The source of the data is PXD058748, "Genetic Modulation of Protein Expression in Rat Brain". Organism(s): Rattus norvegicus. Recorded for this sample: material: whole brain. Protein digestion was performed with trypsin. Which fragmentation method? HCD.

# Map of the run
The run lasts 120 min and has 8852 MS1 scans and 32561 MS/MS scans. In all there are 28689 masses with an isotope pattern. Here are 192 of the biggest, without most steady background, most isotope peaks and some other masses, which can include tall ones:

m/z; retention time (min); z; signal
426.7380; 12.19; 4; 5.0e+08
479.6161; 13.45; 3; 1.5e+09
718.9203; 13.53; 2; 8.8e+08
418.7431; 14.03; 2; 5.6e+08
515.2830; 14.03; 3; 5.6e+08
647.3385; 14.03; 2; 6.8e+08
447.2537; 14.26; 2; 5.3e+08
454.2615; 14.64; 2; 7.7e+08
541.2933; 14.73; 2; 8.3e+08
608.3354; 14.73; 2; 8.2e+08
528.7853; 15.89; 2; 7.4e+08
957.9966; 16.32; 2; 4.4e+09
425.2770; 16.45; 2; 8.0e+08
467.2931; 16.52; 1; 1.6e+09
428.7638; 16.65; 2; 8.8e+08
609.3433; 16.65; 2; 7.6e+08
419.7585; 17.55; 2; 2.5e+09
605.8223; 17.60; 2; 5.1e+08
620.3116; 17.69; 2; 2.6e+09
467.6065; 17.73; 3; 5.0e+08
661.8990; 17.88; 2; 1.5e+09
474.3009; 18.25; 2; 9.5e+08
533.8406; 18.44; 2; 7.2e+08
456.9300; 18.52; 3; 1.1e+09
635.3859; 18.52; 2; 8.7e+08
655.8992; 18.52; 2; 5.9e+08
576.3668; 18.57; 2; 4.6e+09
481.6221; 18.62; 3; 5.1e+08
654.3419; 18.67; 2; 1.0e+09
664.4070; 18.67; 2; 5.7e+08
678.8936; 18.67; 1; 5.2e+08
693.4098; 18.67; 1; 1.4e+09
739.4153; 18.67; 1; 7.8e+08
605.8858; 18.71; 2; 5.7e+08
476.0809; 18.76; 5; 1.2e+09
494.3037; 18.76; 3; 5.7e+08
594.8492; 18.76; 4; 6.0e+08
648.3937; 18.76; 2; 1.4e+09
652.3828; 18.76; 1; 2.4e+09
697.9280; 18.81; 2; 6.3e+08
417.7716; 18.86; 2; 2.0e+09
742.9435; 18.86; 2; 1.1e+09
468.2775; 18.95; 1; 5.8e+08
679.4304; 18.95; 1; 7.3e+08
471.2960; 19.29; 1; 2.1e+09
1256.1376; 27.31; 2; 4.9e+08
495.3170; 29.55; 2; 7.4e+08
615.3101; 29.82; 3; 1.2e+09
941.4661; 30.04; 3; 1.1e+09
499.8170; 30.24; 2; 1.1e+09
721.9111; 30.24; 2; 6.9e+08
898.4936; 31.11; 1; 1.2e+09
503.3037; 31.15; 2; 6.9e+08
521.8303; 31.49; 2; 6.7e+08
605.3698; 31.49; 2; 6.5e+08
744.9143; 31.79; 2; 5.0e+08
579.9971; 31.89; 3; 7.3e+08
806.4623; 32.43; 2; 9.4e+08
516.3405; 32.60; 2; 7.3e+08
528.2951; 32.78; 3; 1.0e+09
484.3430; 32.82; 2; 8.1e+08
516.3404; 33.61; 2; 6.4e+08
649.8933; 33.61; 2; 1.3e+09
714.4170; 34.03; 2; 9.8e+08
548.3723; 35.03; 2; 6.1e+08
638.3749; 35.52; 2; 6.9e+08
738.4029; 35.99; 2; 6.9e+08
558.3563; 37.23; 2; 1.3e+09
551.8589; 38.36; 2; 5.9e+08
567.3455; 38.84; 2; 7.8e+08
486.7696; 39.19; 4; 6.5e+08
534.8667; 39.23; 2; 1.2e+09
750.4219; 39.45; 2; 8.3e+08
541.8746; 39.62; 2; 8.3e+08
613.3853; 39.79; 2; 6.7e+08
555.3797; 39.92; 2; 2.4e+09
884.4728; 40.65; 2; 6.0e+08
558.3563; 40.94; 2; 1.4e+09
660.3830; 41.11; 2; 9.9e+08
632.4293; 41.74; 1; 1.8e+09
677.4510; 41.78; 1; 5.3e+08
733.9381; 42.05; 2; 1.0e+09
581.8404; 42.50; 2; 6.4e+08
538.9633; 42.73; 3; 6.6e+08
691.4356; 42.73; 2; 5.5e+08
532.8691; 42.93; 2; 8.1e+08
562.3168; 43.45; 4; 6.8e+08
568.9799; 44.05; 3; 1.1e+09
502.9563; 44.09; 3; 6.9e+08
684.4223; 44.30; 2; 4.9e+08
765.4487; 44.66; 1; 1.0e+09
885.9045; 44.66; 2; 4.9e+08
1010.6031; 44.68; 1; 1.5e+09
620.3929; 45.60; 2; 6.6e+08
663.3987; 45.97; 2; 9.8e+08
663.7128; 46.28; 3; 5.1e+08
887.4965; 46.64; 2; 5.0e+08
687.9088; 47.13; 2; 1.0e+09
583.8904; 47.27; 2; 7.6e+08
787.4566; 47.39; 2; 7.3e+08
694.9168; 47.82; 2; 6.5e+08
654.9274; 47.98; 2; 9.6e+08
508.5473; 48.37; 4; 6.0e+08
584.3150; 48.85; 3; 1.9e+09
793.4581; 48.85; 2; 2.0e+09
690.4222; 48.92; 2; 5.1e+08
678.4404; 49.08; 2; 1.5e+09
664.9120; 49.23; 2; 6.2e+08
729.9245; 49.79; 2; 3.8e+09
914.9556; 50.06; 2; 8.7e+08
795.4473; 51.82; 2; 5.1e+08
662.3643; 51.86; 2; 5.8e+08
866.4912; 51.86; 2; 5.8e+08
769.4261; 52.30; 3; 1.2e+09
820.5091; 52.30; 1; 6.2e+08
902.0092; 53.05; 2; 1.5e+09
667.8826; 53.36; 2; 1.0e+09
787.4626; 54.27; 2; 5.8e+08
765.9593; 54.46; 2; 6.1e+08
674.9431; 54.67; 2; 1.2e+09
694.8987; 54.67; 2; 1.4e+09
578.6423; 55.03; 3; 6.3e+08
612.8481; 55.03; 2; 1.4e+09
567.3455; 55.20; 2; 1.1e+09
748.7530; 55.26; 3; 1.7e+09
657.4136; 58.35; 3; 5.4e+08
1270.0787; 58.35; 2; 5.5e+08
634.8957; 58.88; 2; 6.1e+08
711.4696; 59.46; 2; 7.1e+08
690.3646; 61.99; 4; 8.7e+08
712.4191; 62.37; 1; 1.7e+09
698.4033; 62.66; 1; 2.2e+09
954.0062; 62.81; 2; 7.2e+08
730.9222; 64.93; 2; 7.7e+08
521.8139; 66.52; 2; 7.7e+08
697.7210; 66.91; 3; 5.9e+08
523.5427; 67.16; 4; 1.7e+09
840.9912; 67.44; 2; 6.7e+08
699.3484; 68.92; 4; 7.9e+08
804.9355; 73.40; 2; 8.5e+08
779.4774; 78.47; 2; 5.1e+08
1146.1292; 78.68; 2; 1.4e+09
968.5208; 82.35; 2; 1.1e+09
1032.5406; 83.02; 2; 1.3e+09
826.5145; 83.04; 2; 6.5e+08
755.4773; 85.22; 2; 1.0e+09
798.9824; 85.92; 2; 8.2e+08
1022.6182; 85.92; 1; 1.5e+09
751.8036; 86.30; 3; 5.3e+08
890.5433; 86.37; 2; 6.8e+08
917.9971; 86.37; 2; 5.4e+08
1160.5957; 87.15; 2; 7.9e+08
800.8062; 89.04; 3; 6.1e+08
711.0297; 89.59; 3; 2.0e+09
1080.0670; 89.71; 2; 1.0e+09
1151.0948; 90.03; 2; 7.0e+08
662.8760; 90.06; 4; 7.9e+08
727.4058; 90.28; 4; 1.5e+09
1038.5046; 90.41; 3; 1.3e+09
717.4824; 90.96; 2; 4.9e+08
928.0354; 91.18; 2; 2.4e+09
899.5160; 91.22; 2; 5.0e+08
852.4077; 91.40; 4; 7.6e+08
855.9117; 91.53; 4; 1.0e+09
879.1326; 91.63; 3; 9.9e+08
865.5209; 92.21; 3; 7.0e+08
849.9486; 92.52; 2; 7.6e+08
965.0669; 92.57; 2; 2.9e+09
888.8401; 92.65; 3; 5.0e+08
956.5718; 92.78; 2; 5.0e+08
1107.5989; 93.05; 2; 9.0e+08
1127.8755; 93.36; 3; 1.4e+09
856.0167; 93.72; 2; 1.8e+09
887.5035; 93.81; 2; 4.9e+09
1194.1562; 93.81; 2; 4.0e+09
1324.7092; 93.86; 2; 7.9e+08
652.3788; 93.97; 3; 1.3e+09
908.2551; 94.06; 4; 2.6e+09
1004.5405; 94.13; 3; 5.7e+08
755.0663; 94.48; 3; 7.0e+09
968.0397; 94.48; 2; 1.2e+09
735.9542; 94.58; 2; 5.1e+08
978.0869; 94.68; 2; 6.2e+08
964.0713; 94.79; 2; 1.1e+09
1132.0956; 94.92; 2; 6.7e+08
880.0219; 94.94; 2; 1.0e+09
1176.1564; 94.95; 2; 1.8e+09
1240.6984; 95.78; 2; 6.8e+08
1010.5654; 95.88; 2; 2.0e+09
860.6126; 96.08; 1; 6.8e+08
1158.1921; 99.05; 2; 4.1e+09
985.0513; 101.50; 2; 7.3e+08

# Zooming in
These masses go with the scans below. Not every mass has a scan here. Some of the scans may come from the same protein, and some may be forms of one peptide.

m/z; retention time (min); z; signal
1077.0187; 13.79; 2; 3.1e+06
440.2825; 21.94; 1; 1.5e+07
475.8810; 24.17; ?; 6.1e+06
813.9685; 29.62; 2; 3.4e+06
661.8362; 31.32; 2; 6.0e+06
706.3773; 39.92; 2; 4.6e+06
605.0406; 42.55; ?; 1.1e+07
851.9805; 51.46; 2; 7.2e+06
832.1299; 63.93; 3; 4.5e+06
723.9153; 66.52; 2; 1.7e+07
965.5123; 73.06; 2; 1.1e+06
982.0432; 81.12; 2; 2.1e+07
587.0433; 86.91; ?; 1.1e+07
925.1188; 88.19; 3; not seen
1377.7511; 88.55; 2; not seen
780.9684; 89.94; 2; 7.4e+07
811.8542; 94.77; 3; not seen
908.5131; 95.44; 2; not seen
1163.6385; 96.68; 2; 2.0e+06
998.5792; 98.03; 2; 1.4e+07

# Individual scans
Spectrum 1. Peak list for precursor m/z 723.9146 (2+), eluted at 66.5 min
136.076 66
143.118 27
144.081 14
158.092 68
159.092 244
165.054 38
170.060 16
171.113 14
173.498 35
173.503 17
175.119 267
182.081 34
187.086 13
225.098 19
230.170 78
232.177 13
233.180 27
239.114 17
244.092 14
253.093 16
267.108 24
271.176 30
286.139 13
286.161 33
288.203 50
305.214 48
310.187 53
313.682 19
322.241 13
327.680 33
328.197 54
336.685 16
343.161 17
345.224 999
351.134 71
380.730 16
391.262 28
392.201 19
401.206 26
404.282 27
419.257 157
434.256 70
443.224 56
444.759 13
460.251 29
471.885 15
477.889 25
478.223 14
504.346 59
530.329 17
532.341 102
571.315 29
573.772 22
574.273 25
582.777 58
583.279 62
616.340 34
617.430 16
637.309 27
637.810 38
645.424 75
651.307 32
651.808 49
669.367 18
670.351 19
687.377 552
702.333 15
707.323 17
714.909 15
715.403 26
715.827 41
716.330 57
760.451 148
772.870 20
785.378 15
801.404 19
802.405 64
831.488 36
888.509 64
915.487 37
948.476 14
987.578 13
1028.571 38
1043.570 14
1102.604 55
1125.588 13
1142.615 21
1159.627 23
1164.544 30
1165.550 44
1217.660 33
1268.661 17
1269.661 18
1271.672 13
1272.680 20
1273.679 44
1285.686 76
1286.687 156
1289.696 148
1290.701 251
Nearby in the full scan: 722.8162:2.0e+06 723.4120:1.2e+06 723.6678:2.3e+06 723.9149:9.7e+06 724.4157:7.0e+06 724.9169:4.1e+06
Matches:
1) [+304.2071]-NLIDAGVDGLR: 0.99
Source protein: Inosine-5'-monophosphate dehydrogenase 1 (Impdh1, D3ZLZ7)
Explained peaks: y1 = 175.12; y2 = 288.20; y3 = 345.22; y4 = 460.25; y6 = 616.34; y7 = 687.38; y8 = 802.41; y9 = 915.49; y10 = 1028.57; b1 = 419.26; b2 = 532.34; b3 = 645.42; b4 = 760.45; b5 = 831.49; b6 = 888.51; b7 = 987.58; b8 = 1102.60; b9 = 1159.63; y1-NH3 = 158.09; y2-NH3 = 271.18; y3-NH3 = 328.20; y4-NH3 = 443.22; y7-H2O = 669.37; y7-NH3 = 670.35; y8-NH3 = 785.38; a1 = 391.26; a2 = 504.35; a3 = 617.43; p-H2O²⁺ = 714.91; p-NH3²⁺ = 715.40; internal GL-CO = 143.12; internal GL = 171.11; internal DAG = 244.09; internal DGL = 286.14; internal DAGV = 343.16; cleaved tag = 305.21

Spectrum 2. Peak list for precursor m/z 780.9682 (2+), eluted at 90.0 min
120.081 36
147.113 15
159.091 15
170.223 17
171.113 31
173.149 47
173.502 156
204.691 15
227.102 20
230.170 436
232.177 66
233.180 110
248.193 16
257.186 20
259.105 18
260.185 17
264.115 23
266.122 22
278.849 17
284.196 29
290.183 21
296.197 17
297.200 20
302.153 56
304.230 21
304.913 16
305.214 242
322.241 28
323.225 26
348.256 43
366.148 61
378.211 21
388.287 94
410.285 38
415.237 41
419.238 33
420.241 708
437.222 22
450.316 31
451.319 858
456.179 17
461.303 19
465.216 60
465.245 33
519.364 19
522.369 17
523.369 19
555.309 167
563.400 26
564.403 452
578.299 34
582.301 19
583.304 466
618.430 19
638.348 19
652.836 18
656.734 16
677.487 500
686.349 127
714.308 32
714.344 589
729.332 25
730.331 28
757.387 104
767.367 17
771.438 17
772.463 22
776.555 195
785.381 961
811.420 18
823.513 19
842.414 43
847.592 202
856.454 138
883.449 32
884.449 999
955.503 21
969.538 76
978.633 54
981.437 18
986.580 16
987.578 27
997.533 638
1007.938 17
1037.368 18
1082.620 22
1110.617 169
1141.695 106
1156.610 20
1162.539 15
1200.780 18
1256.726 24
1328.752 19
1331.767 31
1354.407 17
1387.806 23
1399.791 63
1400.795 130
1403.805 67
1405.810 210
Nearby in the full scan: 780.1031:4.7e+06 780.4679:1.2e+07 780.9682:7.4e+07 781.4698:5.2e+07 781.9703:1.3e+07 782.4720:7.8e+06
Matches:
1) [+304.2071]-DYMAVLIK[+304.2071]: 0.99
Source protein: Contactin-associated protein 1 (Cntnap1, P97846)
Explained peaks: y1 = 451.32; y2 = 564.40; y3 = 677.49; y4 = 776.56; y5 = 847.59; y6 = 978.63; y7 = 1141.70; b1 = 420.24; b2 = 583.30; b3 = 714.34; b4 = 785.38; b5 = 884.45; b6 = 997.53; b7 = 1110.62; b4-H2O = 767.37; a2 = 555.31; a3 = 686.35; a4 = 757.39; a5 = 856.45; a6 = 969.54; a7 = 1082.62; internal AV = 171.11; internal AVL = 284.20; internal MAV = 302.15; internal YMA = 366.15; internal MAVL = 415.24; internal YMAV = 465.22; cleaved tag = 305.21

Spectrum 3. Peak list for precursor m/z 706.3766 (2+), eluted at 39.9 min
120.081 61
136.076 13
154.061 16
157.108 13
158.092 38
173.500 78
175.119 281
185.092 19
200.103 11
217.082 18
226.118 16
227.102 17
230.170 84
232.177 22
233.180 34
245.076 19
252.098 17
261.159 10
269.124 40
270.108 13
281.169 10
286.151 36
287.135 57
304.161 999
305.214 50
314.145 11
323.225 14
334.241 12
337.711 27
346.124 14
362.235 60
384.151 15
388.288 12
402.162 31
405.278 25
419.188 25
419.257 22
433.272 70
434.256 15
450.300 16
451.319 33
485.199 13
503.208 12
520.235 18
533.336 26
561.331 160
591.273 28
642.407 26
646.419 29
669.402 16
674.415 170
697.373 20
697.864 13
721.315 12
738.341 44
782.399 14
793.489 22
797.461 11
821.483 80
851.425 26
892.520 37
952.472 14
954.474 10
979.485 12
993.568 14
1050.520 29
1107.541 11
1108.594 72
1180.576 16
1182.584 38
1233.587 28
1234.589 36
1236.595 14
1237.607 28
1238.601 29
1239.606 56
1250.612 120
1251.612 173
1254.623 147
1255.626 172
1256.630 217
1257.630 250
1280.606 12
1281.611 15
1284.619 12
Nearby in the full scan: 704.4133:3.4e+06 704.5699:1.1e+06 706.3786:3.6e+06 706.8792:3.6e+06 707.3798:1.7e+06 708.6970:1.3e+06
Matches:
1) [+304.2071]-GAQLFATDER: 0.99
Source protein: tRNA N6-adenosine threonylcarbamoyltransferase (Osgep, Q9WVS2)
Explained peaks: y1 = 175.12; y2 = 304.16; y3 = 419.19; y4 = 520.24; y5 = 591.27; y6 = 738.34; y7 = 851.43; y8 = 979.49; y9 = 1050.52; b1 = 362.24; b2 = 433.27; b3 = 561.33; b4 = 674.42; b5 = 821.48; b6 = 892.52; b7 = 993.57; b8 = 1108.59; y1-H2O = 157.11; y1-NH3 = 158.09; y2-H2O = 286.15; y2-NH3 = 287.14; y3-NH3 = 402.16; y4-NH3 = 503.21; y6-NH3 = 721.32; a1 = 334.24; a2 = 405.28; a3 = 533.34; a4 = 646.42; a5 = 793.49; p-H2O²⁺ = 697.37; p-NH3²⁺ = 697.86; internal AQ = 200.10; internal TD = 217.08; internal DE = 245.08; internal LF = 261.16; internal TDE = 346.12; imm. F = 120.08; cleaved tag = 305.21

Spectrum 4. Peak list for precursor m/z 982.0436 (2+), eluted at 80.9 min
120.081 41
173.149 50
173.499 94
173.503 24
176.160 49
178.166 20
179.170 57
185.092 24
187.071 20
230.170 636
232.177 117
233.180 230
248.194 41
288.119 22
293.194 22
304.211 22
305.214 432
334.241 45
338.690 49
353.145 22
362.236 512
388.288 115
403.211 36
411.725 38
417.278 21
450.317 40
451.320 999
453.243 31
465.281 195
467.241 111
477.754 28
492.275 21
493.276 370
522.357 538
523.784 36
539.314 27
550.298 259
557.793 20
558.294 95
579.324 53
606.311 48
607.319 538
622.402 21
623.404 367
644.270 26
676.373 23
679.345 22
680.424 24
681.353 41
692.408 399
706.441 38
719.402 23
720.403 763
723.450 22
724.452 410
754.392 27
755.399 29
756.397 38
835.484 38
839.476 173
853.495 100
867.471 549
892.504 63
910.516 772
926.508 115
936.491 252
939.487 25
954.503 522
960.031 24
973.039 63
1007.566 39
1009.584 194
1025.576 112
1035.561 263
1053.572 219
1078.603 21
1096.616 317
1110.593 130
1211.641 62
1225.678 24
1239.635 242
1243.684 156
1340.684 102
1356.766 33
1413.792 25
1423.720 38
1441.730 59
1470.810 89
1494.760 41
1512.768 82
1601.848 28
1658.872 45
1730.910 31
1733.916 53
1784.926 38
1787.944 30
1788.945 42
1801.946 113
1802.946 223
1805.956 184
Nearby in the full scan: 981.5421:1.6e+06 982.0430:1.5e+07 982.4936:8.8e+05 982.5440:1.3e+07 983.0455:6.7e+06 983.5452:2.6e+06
Matches:
1) [+304.2071]-GMGGLFSVGETTAK[+304.2071]: 0.99
Source protein: AFG3 like matrix AAA peptidase subunit 2 (Afg3l2, F1LN92)
Explained peaks: y1 = 451.32; y2 = 522.36; y3 = 623.40; y4 = 724.45; y5 = 853.50; y6 = 910.52; y7 = 1009.58; y8 = 1096.62; y9 = 1243.68; y10 = 1356.77; y11 = 1413.79; y12 = 1470.81; y13 = 1601.85; b1 = 362.24; b2 = 493.28; b3 = 550.30; b4 = 607.32; b5 = 720.40; b6 = 867.47; b7 = 954.50; b8 = 1053.57; b9 = 1110.59; b10 = 1239.64; b11 = 1340.68; b12 = 1441.73; b13 = 1512.77; y4-H2O = 706.44; y5-H2O = 835.48; y6-H2O = 892.50; y8-H2O = 1078.60; y9-H2O = 1225.68; b7-H2O = 936.49; b8-H2O = 1035.56; b12-H2O = 1423.72; b13-H2O = 1494.76; a1 = 334.24; a2 = 465.28; a4 = 579.32; a5 = 692.41; a6 = 839.48; a7 = 926.51; a8 = 1025.58; a10 = 1211.64; p-H2O²⁺ = 973.04; internal GE = 187.07; internal GET = 288.12; imm. F = 120.08; cleaved tag = 305.21

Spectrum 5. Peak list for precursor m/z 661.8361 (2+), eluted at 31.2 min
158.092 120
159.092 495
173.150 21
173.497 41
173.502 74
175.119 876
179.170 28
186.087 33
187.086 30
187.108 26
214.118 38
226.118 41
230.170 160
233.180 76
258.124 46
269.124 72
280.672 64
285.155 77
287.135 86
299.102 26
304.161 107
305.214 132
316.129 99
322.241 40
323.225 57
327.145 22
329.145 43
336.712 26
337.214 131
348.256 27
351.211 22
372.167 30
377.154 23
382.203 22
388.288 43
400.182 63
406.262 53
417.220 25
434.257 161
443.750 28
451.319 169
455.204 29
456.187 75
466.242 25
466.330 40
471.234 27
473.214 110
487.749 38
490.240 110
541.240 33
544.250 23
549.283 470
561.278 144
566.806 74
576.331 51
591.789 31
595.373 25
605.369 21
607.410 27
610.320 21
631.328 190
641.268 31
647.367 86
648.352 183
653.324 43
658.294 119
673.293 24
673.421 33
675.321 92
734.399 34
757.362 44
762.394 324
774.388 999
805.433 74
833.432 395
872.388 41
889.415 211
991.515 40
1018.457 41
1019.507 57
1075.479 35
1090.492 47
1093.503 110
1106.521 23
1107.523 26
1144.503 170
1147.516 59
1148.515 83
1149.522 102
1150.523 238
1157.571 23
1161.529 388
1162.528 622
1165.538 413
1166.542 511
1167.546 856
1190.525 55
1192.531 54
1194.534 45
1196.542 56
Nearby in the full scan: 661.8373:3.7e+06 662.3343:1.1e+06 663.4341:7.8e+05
Matches:
1) [+304.2071]-EDVNAWER: 0.99
Source protein: Alpha-aminoadipic semialdehyde synthase, mitochondrial (Aass, A2VCW9)
Explained peaks: y1 = 175.12; y2 = 304.16; y3 = 490.24; y4 = 561.28; y5 = 675.32; y6 = 774.39; y7 = 889.42; b1 = 434.26; b2 = 549.28; b3 = 648.35; b4 = 762.39; b5 = 833.43; b6 = 1019.51; y1-NH3 = 158.09; y2-NH3 = 287.14; y3-NH3 = 473.21; y4-NH3 = 544.25; y5-NH3 = 658.29; y6-NH3 = 757.36; y7-NH3 = 872.39; a1 = 406.26; a4 = 734.40; a5 = 805.43; a6 = 991.52; p-NH3²⁺ = 653.32; internal NA = 186.09; internal VN = 214.12; internal AW = 258.12; internal VNA = 285.16; internal WE = 316.13; internal DVN = 329.15; internal NAW = 372.17; internal DVNA = 400.18; internal VNAW = 471.23; imm. W = 159.09; cleaved tag = 305.21

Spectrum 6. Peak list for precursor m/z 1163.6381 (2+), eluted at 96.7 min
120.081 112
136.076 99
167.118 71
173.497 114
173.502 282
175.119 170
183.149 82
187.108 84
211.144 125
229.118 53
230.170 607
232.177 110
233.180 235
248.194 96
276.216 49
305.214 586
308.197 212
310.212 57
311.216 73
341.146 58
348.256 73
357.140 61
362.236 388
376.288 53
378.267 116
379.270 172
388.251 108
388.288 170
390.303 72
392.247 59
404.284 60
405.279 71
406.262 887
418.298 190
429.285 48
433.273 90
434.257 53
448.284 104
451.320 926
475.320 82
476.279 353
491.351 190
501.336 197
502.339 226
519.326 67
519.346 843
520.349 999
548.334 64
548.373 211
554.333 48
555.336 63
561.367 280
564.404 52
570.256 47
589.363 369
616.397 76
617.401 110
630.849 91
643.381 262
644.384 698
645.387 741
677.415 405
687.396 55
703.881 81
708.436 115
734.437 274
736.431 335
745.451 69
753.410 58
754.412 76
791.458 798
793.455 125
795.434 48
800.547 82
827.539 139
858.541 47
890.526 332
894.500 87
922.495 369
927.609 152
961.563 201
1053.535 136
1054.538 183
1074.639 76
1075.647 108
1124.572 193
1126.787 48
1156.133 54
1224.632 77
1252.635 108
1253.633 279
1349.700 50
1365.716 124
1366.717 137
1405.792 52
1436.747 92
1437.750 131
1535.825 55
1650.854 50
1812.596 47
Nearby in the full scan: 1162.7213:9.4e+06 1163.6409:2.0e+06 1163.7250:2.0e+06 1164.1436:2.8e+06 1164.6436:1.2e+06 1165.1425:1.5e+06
Matches:
1) [+304.2071]-GNLFGEMAQLAVGGPEK[+304.2071]: 0.99
Source protein: RCR-type E3 ubiquitin transferase (Mycbp2, A0A8I6A2N3)
Explained peaks: y1 = 451.32; y3 = 677.42; y4 = 734.44; y5 = 791.46; y6 = 890.53; y7 = 961.56; y8 = 1074.64; b1 = 362.24; b2 = 476.28; b3 = 589.36; b4 = 736.43; b5 = 793.46; b6 = 922.50; b7 = 1053.54; b8 = 1124.57; b9 = 1252.64; b10 = 1365.72; b11 = 1436.75; b12 = 1535.83; a2 = 448.28; a3 = 561.37; a4 = 708.44; a6 = 894.50; a9 = 1224.63; internal GGPE = 341.15; imm. F = 120.08; cleaved tag = 305.21; b10+i = 1366.72; b11+i = 1437.75

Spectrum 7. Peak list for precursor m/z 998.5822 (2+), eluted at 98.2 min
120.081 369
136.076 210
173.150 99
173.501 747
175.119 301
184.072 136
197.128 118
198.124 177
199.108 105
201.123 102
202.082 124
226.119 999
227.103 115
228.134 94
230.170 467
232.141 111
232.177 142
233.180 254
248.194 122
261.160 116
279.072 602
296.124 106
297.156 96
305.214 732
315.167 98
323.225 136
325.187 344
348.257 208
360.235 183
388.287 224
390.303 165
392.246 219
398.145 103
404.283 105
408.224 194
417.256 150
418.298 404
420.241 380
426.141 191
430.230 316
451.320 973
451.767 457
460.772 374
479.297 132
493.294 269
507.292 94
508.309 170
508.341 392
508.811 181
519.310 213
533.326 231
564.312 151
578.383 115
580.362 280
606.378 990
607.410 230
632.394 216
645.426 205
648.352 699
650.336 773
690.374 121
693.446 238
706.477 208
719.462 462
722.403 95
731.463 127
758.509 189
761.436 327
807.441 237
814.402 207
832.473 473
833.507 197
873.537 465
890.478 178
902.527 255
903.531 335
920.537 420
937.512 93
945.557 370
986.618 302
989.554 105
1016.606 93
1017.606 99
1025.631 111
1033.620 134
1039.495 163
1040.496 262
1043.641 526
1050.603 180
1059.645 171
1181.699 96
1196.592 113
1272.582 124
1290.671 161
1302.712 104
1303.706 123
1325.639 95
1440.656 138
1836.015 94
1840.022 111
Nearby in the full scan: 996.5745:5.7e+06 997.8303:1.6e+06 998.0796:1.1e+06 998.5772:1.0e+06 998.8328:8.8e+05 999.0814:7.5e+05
Matches:
1) [+304.2071]-DVIEEVTEAVVGK[+304.2071]: 0.90
Source protein: Golgin B1 (Golgb1, G3V6A8)
Explained peaks: y1 = 451.32; y2 = 508.34; y3 = 607.41; y4 = 706.48; b1 = 420.24; b2 = 519.31; b3 = 632.39; b4 = 761.44; b5 = 890.48; b6 = 989.55; b9 = 1290.67; a1 = 392.25; cleaved tag = 305.21
Probably mixed in: [+304.2071]-LDDLALLEDLEK[+304.2071] (2+), giving b2 = 533.33; y2 = 580.36; b3 = 648.35; y3 = 693.45; b5 = 832.47; y5 = 937.51; b6 = 945.56; y6 = 1050.60; b9 = 1302.71

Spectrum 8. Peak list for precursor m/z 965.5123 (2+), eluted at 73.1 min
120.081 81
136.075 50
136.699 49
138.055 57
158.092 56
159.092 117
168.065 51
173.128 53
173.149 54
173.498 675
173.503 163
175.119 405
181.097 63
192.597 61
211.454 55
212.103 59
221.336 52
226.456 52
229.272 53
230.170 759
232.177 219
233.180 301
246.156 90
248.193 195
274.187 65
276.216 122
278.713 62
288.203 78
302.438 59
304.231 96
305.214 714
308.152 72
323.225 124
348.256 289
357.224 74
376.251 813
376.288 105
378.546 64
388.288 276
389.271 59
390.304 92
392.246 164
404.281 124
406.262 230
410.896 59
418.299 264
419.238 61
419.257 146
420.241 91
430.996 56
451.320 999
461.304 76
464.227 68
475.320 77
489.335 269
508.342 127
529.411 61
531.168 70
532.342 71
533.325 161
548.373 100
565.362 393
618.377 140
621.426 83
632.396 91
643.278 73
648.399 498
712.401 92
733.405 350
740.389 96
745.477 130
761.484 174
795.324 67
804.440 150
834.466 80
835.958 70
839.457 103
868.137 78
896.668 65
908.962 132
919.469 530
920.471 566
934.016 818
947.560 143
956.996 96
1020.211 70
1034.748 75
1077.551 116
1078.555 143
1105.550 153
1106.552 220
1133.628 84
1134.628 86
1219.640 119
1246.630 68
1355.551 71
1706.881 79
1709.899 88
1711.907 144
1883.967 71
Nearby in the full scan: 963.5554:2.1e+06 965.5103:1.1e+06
Matches:
1) [+304.2071]-AIEDADWIM[+15.9949]NK[+304.2071]: 0.99
Source protein: LYR motif-containing protein 9 (Lyrm9, B2RZD7)
Explained peaks: y1 = 451.32; y2 = 565.36; y3 = 712.40; b1 = 376.25; b2 = 489.34; b3 = 618.38; b4 = 733.41; b5 = 804.44; b6 = 919.47; b7 = 1105.55; y3-CH4SO = 648.40; y4-CH4SO = 761.48; y5-CH4SO = 947.56; y7-CH4SO = 1133.63; a1 = 348.26; a7 = 1077.55; p-NH3²⁺ = 957.00; imm. W = 159.09; cleaved tag = 305.21; b6+i = 920.47; a7+i = 1078.56; y7-CH4SO+i = 1134.63

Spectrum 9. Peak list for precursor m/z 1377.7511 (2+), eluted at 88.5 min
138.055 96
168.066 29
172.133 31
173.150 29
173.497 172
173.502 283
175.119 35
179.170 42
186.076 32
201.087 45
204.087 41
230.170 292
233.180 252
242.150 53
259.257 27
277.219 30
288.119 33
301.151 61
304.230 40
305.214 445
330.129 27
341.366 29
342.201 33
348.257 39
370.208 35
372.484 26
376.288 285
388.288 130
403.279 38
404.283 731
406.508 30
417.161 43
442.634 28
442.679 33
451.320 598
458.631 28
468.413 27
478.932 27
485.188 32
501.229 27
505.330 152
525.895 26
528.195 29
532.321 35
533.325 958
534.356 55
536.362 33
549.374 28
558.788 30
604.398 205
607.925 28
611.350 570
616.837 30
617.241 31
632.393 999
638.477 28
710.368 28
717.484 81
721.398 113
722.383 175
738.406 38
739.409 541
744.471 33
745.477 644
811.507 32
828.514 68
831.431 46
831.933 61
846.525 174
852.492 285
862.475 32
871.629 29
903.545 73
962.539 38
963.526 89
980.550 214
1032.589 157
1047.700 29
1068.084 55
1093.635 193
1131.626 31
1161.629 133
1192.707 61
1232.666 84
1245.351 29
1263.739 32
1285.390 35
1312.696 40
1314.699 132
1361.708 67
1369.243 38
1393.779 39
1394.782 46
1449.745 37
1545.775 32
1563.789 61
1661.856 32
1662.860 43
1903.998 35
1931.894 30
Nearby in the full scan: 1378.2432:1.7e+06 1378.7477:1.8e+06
Matches:
1) [+304.2071]-VEVITGEEAESNVLQIQC[+57.0215]K[+304.2071]: 0.90
Source protein: Ran-binding protein 3 (Ranbp3, A0A8I5ZVI9)
Explained peaks: y1 = 451.32; y2 = 611.35; y3 = 739.41; y4 = 852.49; y5 = 980.55; y6 = 1093.64; y7 = 1192.71; y9 = 1393.78; b1 = 404.28; b2 = 533.33; b3 = 632.39; b4 = 745.48; b5 = 846.53; b6 = 903.55; b7 = 1032.59; b8 = 1161.63; b9 = 1232.67; b10 = 1361.71; b13 = 1661.86; y3-H2O = 721.40; y3-NH3 = 722.38; y5-NH3 = 963.53; b5-H2O = 828.51; a1 = 376.29; a2 = 505.33; a3 = 604.40; a4 = 717.48; p-NH3²⁺ = 1369.24; internal EA = 201.09; internal LQ = 242.15; internal TGE = 288.12; internal SNV = 301.15; internal EEA = 330.13; internal EVI = 342.20; internal QIQ = 370.21; internal TGEE = 417.16; cleaved tag = 305.21; y9+i = 1394.78; b13+i = 1662.86

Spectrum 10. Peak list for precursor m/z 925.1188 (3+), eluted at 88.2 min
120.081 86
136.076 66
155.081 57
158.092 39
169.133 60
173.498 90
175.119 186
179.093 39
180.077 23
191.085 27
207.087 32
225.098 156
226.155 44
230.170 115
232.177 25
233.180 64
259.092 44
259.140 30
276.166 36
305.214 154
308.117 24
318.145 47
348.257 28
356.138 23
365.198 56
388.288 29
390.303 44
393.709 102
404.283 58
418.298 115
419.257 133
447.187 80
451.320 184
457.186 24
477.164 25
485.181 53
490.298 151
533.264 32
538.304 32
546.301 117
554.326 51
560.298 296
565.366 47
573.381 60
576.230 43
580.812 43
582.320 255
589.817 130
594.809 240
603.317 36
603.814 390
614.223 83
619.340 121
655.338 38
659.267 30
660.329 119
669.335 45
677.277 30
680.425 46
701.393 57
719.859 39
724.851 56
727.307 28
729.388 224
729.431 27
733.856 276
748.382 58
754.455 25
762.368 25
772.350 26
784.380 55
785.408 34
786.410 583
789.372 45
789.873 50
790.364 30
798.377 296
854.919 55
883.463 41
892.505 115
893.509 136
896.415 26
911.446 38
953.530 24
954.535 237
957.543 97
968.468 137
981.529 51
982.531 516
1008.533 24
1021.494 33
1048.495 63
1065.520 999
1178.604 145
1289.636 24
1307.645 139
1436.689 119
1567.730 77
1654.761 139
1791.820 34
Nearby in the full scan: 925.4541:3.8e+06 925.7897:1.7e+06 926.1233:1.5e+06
Matches:
1) [+304.2071]-NYFGPVHSMEELPGYEETLTR: 0.99
Source protein: E3 ubiquitin-protein ligase RNF123 (Rnf123, D3ZXK7)
Explained peaks: y1 = 175.12; y2 = 276.17; y4 = 490.30; y5 = 619.34; y6 = 748.38; y7 = 911.45; y8 = 968.47; y9 = 1065.52; y9²⁺ = 533.26; y10 = 1178.60; y11 = 1307.65; y12 = 1436.69; y13 = 1567.73; y14 = 1654.76; y15 = 1791.82; y15²⁺ = 896.42; b1 = 419.26; b2 = 582.32; b3 = 729.39; b4 = 786.41; b5 = 883.46; b6 = 982.53; b7²⁺ = 560.30; b8²⁺ = 603.81; b9²⁺ = 669.34; b10²⁺ = 733.86; b11²⁺ = 798.38; b12²⁺ = 854.92; y1-NH3 = 158.09; y2-NH3 = 259.14; y9-NH3 = 1048.50; y11-H2O = 1289.64; b8-H2O²⁺ = 594.81; b9-H2O²⁺ = 660.33; b10-H2O²⁺ = 724.85; b11-H2O²⁺ = 789.37; a2 = 554.33; a3 = 701.39; a6 = 954.54; internal GP = 155.08; internal HS-H2O = 207.09; internal HS = 225.10; internal EE = 259.09; internal PGY = 318.15; internal HSM = 356.14; internal PGYE = 447.19; internal SMEE = 477.16; internal HSME = 485.18; internal PGYEE = 576.23; internal PGYEET = 677.28; imm. F = 120.08; imm. Y = 136.08; cleaved tag = 305.21; b11-H2O²⁺+i = 789.87

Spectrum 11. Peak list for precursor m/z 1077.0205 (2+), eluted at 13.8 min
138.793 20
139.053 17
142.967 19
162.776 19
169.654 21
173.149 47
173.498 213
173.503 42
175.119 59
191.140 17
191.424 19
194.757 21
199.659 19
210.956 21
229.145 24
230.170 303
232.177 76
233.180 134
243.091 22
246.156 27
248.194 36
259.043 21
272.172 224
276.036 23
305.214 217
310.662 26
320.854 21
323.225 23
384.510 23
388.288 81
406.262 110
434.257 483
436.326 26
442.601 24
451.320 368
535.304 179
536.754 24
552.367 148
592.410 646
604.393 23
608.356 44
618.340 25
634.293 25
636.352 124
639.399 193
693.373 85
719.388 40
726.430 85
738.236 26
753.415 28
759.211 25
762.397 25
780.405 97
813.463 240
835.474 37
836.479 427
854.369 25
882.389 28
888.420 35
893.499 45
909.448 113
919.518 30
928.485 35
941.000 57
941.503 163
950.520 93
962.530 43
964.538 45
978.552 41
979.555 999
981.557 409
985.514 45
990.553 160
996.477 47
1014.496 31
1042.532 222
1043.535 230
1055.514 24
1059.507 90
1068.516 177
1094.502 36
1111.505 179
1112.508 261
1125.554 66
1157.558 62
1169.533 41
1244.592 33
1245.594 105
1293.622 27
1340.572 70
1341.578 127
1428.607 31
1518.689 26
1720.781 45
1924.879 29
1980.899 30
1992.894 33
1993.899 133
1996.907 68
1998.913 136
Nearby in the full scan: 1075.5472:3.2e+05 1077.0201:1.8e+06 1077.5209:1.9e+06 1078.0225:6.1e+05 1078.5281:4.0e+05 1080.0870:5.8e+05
Matches:
1) [+304.2071]-ETTGSESDGGDSSSTK[+304.2071]: 0.99
Source protein: SH3 domain-containing kinase-binding protein 1 (Sh3kbp1, Q925Q9)
Explained peaks: y1 = 451.32; y2 = 552.37; y3 = 639.40; y4 = 726.43; y5 = 813.46; y6 = 928.49; y7 = 985.51; y8 = 1042.53; y9 = 1157.56; y10 = 1244.59; b1 = 434.26; b2 = 535.30; b3 = 636.35; b4 = 693.37; b5 = 780.41; b6 = 909.45; b7 = 996.48; b8 = 1111.51; b11 = 1340.57; b3-H2O = 618.34; b5-H2O = 762.40; a1 = 406.26; a3 = 608.36; p-NH3²⁺ = 1068.52; cleaved tag = 305.21; y8+i = 1043.54

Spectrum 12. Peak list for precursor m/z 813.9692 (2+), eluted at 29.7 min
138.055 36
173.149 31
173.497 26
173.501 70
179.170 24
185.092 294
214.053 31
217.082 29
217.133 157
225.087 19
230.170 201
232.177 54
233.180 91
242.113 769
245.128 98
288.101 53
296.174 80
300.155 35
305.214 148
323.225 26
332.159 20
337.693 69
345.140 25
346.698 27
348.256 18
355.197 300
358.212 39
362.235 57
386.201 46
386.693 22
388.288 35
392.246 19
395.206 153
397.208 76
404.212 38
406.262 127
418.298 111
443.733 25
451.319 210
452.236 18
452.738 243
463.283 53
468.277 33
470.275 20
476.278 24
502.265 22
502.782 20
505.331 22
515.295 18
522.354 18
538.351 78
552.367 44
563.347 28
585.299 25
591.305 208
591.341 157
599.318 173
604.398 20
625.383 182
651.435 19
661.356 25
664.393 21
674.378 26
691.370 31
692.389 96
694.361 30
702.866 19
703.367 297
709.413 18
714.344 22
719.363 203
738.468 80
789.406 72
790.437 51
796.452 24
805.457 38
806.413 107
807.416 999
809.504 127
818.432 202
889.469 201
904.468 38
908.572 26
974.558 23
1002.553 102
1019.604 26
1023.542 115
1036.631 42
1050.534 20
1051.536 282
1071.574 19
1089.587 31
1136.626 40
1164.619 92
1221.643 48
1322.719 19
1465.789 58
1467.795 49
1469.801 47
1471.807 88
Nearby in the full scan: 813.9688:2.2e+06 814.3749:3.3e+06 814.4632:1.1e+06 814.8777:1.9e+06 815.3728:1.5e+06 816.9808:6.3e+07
Matches:
1) [+304.2071]-GNDQVAISSK[+304.2071]: 0.99
Source protein: DNA 5'-3' helicase (Ercc2, A0A8I6AH26)
Explained peaks: y1 = 451.32; y2 = 538.35; y3 = 625.38; y4 = 738.47; y5 = 809.50; y6 = 908.57; y7 = 1036.63; b1 = 362.24; b2 = 476.28; b3 = 591.31; b4 = 719.36; b5 = 818.43; b6 = 889.47; b7 = 1002.55; b8 = 1089.59; y7-NH3 = 1019.60; b8-H2O = 1071.57; a4 = 691.37; a5 = 790.44; a7 = 974.56; p-NH3²⁺ = 805.46; cleaved tag = 305.21

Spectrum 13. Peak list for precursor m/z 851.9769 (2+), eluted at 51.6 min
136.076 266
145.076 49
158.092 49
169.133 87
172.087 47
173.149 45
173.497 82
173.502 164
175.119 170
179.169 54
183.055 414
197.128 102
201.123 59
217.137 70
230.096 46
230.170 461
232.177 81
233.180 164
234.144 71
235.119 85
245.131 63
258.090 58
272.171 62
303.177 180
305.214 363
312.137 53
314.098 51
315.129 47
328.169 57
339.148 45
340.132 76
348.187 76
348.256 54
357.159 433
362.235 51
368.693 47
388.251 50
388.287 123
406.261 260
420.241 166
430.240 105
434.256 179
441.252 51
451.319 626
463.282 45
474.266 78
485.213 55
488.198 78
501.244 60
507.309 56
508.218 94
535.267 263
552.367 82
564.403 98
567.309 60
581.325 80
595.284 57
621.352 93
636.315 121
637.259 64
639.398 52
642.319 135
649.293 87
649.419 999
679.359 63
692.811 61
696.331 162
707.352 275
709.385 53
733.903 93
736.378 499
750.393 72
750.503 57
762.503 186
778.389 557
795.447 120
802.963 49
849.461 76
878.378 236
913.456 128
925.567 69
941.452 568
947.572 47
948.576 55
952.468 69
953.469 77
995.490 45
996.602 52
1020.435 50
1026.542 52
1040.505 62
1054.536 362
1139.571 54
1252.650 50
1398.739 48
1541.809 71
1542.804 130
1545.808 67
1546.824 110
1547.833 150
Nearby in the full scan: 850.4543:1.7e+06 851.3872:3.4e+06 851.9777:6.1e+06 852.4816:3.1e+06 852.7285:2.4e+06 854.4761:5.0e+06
Matches:
1) [+304.2071]-DDTAAYLPTK[+304.2071]: 0.99
Source protein: HEAT repeat containing 5B (Heatr5b, A0ABK0LGW6)
Explained peaks: y1 = 451.32; y2 = 552.37; y3 = 649.42; y4 = 762.50; y5 = 925.57; y5²⁺ = 463.28; y6 = 996.60; b1 = 420.24; b2 = 535.27; b3 = 636.32; b4 = 707.35; b5 = 778.39; b6 = 941.45; b7 = 1054.54; a4 = 679.36; a5 = 750.39; a6 = 913.46; a7 = 1026.54; imm. Y = 136.08; cleaved tag = 305.21

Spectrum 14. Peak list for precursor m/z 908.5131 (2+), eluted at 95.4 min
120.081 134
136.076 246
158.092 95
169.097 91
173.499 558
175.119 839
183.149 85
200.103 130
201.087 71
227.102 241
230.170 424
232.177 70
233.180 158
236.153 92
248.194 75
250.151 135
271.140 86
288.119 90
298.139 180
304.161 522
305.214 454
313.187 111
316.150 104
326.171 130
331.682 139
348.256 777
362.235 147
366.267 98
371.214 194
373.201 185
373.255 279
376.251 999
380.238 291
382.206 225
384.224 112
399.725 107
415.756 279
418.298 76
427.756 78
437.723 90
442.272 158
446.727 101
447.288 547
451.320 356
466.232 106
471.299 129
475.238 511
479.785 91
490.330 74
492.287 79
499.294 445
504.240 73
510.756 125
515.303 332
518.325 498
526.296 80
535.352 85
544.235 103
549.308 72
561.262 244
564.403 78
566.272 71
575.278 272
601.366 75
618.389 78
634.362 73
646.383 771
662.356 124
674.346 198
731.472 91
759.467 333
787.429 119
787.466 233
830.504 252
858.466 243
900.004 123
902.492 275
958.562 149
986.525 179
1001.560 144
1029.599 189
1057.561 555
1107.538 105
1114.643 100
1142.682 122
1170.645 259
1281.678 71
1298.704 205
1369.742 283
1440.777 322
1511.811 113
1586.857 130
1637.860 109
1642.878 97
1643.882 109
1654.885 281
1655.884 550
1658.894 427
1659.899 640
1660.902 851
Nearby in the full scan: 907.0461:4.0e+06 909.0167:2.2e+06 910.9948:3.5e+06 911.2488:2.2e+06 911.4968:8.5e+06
Matches:
1) [+304.2071]-AAAQIAQALLGAEER: 0.99
Source protein: Voltage-gated inwardly rectifying potassium channel KCNH2 (Kcnh2, O08962)
Explained peaks: y1 = 175.12; y2 = 304.16; y4 = 504.24; y5 = 561.26; y6 = 674.35; y7 = 787.43; y8 = 858.47; y9 = 986.53; y10 = 1057.56; y11 = 1170.65; y12 = 1298.70; y13 = 1369.74; y14 = 1440.78; b1 = 376.25; b2 = 447.29; b3 = 518.33; b4 = 646.38; b5 = 759.47; b6 = 830.50; b7 = 958.56; b8 = 1029.60; b9 = 1142.68; y1-NH3 = 158.09; y5-NH3 = 544.24; y12-NH3 = 1281.68; a1 = 348.26; a3 = 490.33; a4 = 618.39; a5 = 731.47; p-NH3²⁺ = 900.00; internal AQ = 200.10; internal AE = 201.09; internal AAQ = 271.14; internal AQI = 313.19; internal AAQI = 384.22; cleaved tag = 305.21

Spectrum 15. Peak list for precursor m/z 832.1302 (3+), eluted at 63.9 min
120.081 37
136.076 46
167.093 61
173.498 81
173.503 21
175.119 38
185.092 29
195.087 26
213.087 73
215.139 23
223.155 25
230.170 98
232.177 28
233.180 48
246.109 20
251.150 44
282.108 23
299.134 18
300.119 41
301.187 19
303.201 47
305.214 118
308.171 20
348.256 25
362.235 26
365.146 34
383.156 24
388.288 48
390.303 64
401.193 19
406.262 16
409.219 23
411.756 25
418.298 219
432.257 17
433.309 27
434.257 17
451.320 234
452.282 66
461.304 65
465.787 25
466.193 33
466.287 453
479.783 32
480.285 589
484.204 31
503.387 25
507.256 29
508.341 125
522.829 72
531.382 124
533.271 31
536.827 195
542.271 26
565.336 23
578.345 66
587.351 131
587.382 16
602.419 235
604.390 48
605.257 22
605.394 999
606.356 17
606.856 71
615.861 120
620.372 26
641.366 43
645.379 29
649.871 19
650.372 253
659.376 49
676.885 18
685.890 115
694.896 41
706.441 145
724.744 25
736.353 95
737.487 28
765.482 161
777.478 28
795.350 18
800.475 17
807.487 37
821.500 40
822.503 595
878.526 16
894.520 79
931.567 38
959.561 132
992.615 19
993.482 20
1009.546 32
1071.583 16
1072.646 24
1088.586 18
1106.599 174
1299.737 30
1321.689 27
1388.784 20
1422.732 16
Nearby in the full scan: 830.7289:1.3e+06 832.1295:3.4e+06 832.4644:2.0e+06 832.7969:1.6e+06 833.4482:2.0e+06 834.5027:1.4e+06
Matches:
1) [+304.2071]-LIAYGHLTGSAPDSTTPGK[+304.2071]: 0.99
Source protein: Brefeldin A-inhibited guanine nucleotide-exchange protein 1 (Arfgef1, D4A631)
Explained peaks: y1 = 451.32; y2 = 508.34; y3 = 605.39; y3²⁺ = 303.20; y4 = 706.44; y5 = 807.49; y6 = 894.52; y7 = 1009.55; y8 = 1106.60; y11 = 1321.69; y12 = 1422.73; b1 = 418.30; b2 = 531.38; b3 = 602.42; b4 = 765.48; b5 = 822.50; b6 = 959.56; b6²⁺ = 480.29; b7 = 1072.65; b7²⁺ = 536.83; b8²⁺ = 587.35; b9²⁺ = 615.86; b10²⁺ = 659.38; b11 = 1388.78; b11²⁺ = 694.90; y1-H2O = 433.31; y3-H2O = 587.38; y8-H2O = 1088.59; b8-H2O²⁺ = 578.35; b9-H2O²⁺ = 606.86; b10-H2O = 1299.74; b10-H2O²⁺ = 650.37; b11-H2O²⁺ = 685.89; a1 = 390.30; a2 = 503.39; a4 = 737.49; a6 = 931.57; internal GH-CO = 167.09; internal PD-CO = 185.09; internal GH = 195.09; internal PD = 213.09; internal LT = 215.14; internal HL-CO = 223.16; internal TGS = 246.11; internal HL = 251.15; internal PDS-H2O = 282.11; internal PDS = 300.12; internal GHL = 308.17; internal GHLT = 409.22; imm. Y = 136.08; cleaved tag = 305.21

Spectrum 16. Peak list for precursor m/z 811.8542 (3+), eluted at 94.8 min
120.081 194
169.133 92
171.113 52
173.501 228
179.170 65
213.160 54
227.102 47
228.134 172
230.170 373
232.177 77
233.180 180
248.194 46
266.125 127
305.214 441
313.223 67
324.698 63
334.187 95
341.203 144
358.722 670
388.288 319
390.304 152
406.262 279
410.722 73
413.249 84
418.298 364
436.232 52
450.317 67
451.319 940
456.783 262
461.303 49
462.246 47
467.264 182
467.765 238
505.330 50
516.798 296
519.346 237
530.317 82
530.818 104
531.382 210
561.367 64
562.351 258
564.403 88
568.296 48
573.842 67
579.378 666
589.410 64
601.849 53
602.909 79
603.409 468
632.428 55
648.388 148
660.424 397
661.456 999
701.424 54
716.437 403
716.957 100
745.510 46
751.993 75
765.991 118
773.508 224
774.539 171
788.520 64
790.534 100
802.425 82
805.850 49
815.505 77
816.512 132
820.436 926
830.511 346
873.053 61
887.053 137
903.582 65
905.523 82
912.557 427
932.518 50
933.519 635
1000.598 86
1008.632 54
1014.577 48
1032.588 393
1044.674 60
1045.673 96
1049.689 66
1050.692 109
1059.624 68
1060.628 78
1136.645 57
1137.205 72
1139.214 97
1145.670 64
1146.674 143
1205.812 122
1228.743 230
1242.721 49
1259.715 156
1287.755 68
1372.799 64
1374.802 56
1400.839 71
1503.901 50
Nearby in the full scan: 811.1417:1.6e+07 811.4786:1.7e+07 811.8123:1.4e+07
Matches:
1) [+304.2071]-LLEIK[+304.2071]PEVELPLK[+304.2071]: 0.99
Source protein: Double PHD fingers 3 (Dpf3, D3Z9E7)
Explained peaks: y1 = 451.32; y2 = 564.40; y3 = 661.46; y4 = 774.54; y5 = 903.58; y8 = 1228.74; y12²⁺ = 1008.63; b1 = 418.30; b2 = 531.38; b3 = 660.42; b4 = 773.51; b5 = 1205.81; b5²⁺ = 603.41; b8²⁺ = 765.99; b9²⁺ = 830.51; b10²⁺ = 887.05; a1 = 390.30; a3 = 632.43; a4 = 745.51; p-H2O³⁺ = 805.85; internal PEVEL = 568.30; internal LEIK[+304.2071] = 788.52; cleaved tag = 305.21

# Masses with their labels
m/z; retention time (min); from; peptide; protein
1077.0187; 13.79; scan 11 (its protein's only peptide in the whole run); [+304.2071]-ETTGSESDGGDSSSTK[+304.2071]; Sh3kbp1 (rests on one peptide)
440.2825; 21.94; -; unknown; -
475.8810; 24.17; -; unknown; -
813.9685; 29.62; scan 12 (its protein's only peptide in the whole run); [+304.2071]-GNDQVAISSK[+304.2071]; Ercc2 (rests on one peptide)
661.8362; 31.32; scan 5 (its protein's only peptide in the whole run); [+304.2071]-EDVNAWER; Aass (rests on one peptide)
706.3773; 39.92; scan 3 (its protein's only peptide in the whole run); [+304.2071]-GAQLFATDER; Osgep (rests on one peptide)
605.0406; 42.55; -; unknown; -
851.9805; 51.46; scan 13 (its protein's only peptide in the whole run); [+304.2071]-DDTAAYLPTK[+304.2071]; Heatr5b (rests on one peptide)
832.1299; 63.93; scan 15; [+304.2071]-LIAYGHLTGSAPDSTTPGK[+304.2071]; Arfgef1
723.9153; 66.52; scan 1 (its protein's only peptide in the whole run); [+304.2071]-NLIDAGVDGLR; Impdh1 (rests on one peptide)
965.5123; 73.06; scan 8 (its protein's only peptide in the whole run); [+304.2071]-AIEDADWIM[+15.9949]NK[+304.2071]; Lyrm9 (rests on one peptide)
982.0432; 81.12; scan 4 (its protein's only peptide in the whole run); [+304.2071]-GMGGLFSVGETTAK[+304.2071]; Afg3l2 (rests on one peptide)
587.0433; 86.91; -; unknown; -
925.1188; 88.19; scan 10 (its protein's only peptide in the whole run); [+304.2071]-NYFGPVHSMEELPGYEETLTR; Rnf123 (rests on one peptide)
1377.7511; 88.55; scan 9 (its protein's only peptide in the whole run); [+304.2071]-VEVITGEEAESNVLQIQC[+57.0215]K[+304.2071]; Ranbp3 (rests on one peptide)
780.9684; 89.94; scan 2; [+304.2071]-DYMAVLIK[+304.2071]; Cntnap1
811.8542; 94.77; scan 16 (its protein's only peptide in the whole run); [+304.2071]-LLEIK[+304.2071]PEVELPLK[+304.2071]; Dpf3 (rests on one peptide)
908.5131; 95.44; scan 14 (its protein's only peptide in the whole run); [+304.2071]-AAAQIAQALLGAEER; Kcnh2 (rests on one peptide)
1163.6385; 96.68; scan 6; [+304.2071]-GNLFGEMAQLAVGGPEK[+304.2071]; Mycbp2
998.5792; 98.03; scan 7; [+304.2071]-DVIEEVTEAVVGK[+304.2071]; Golgb1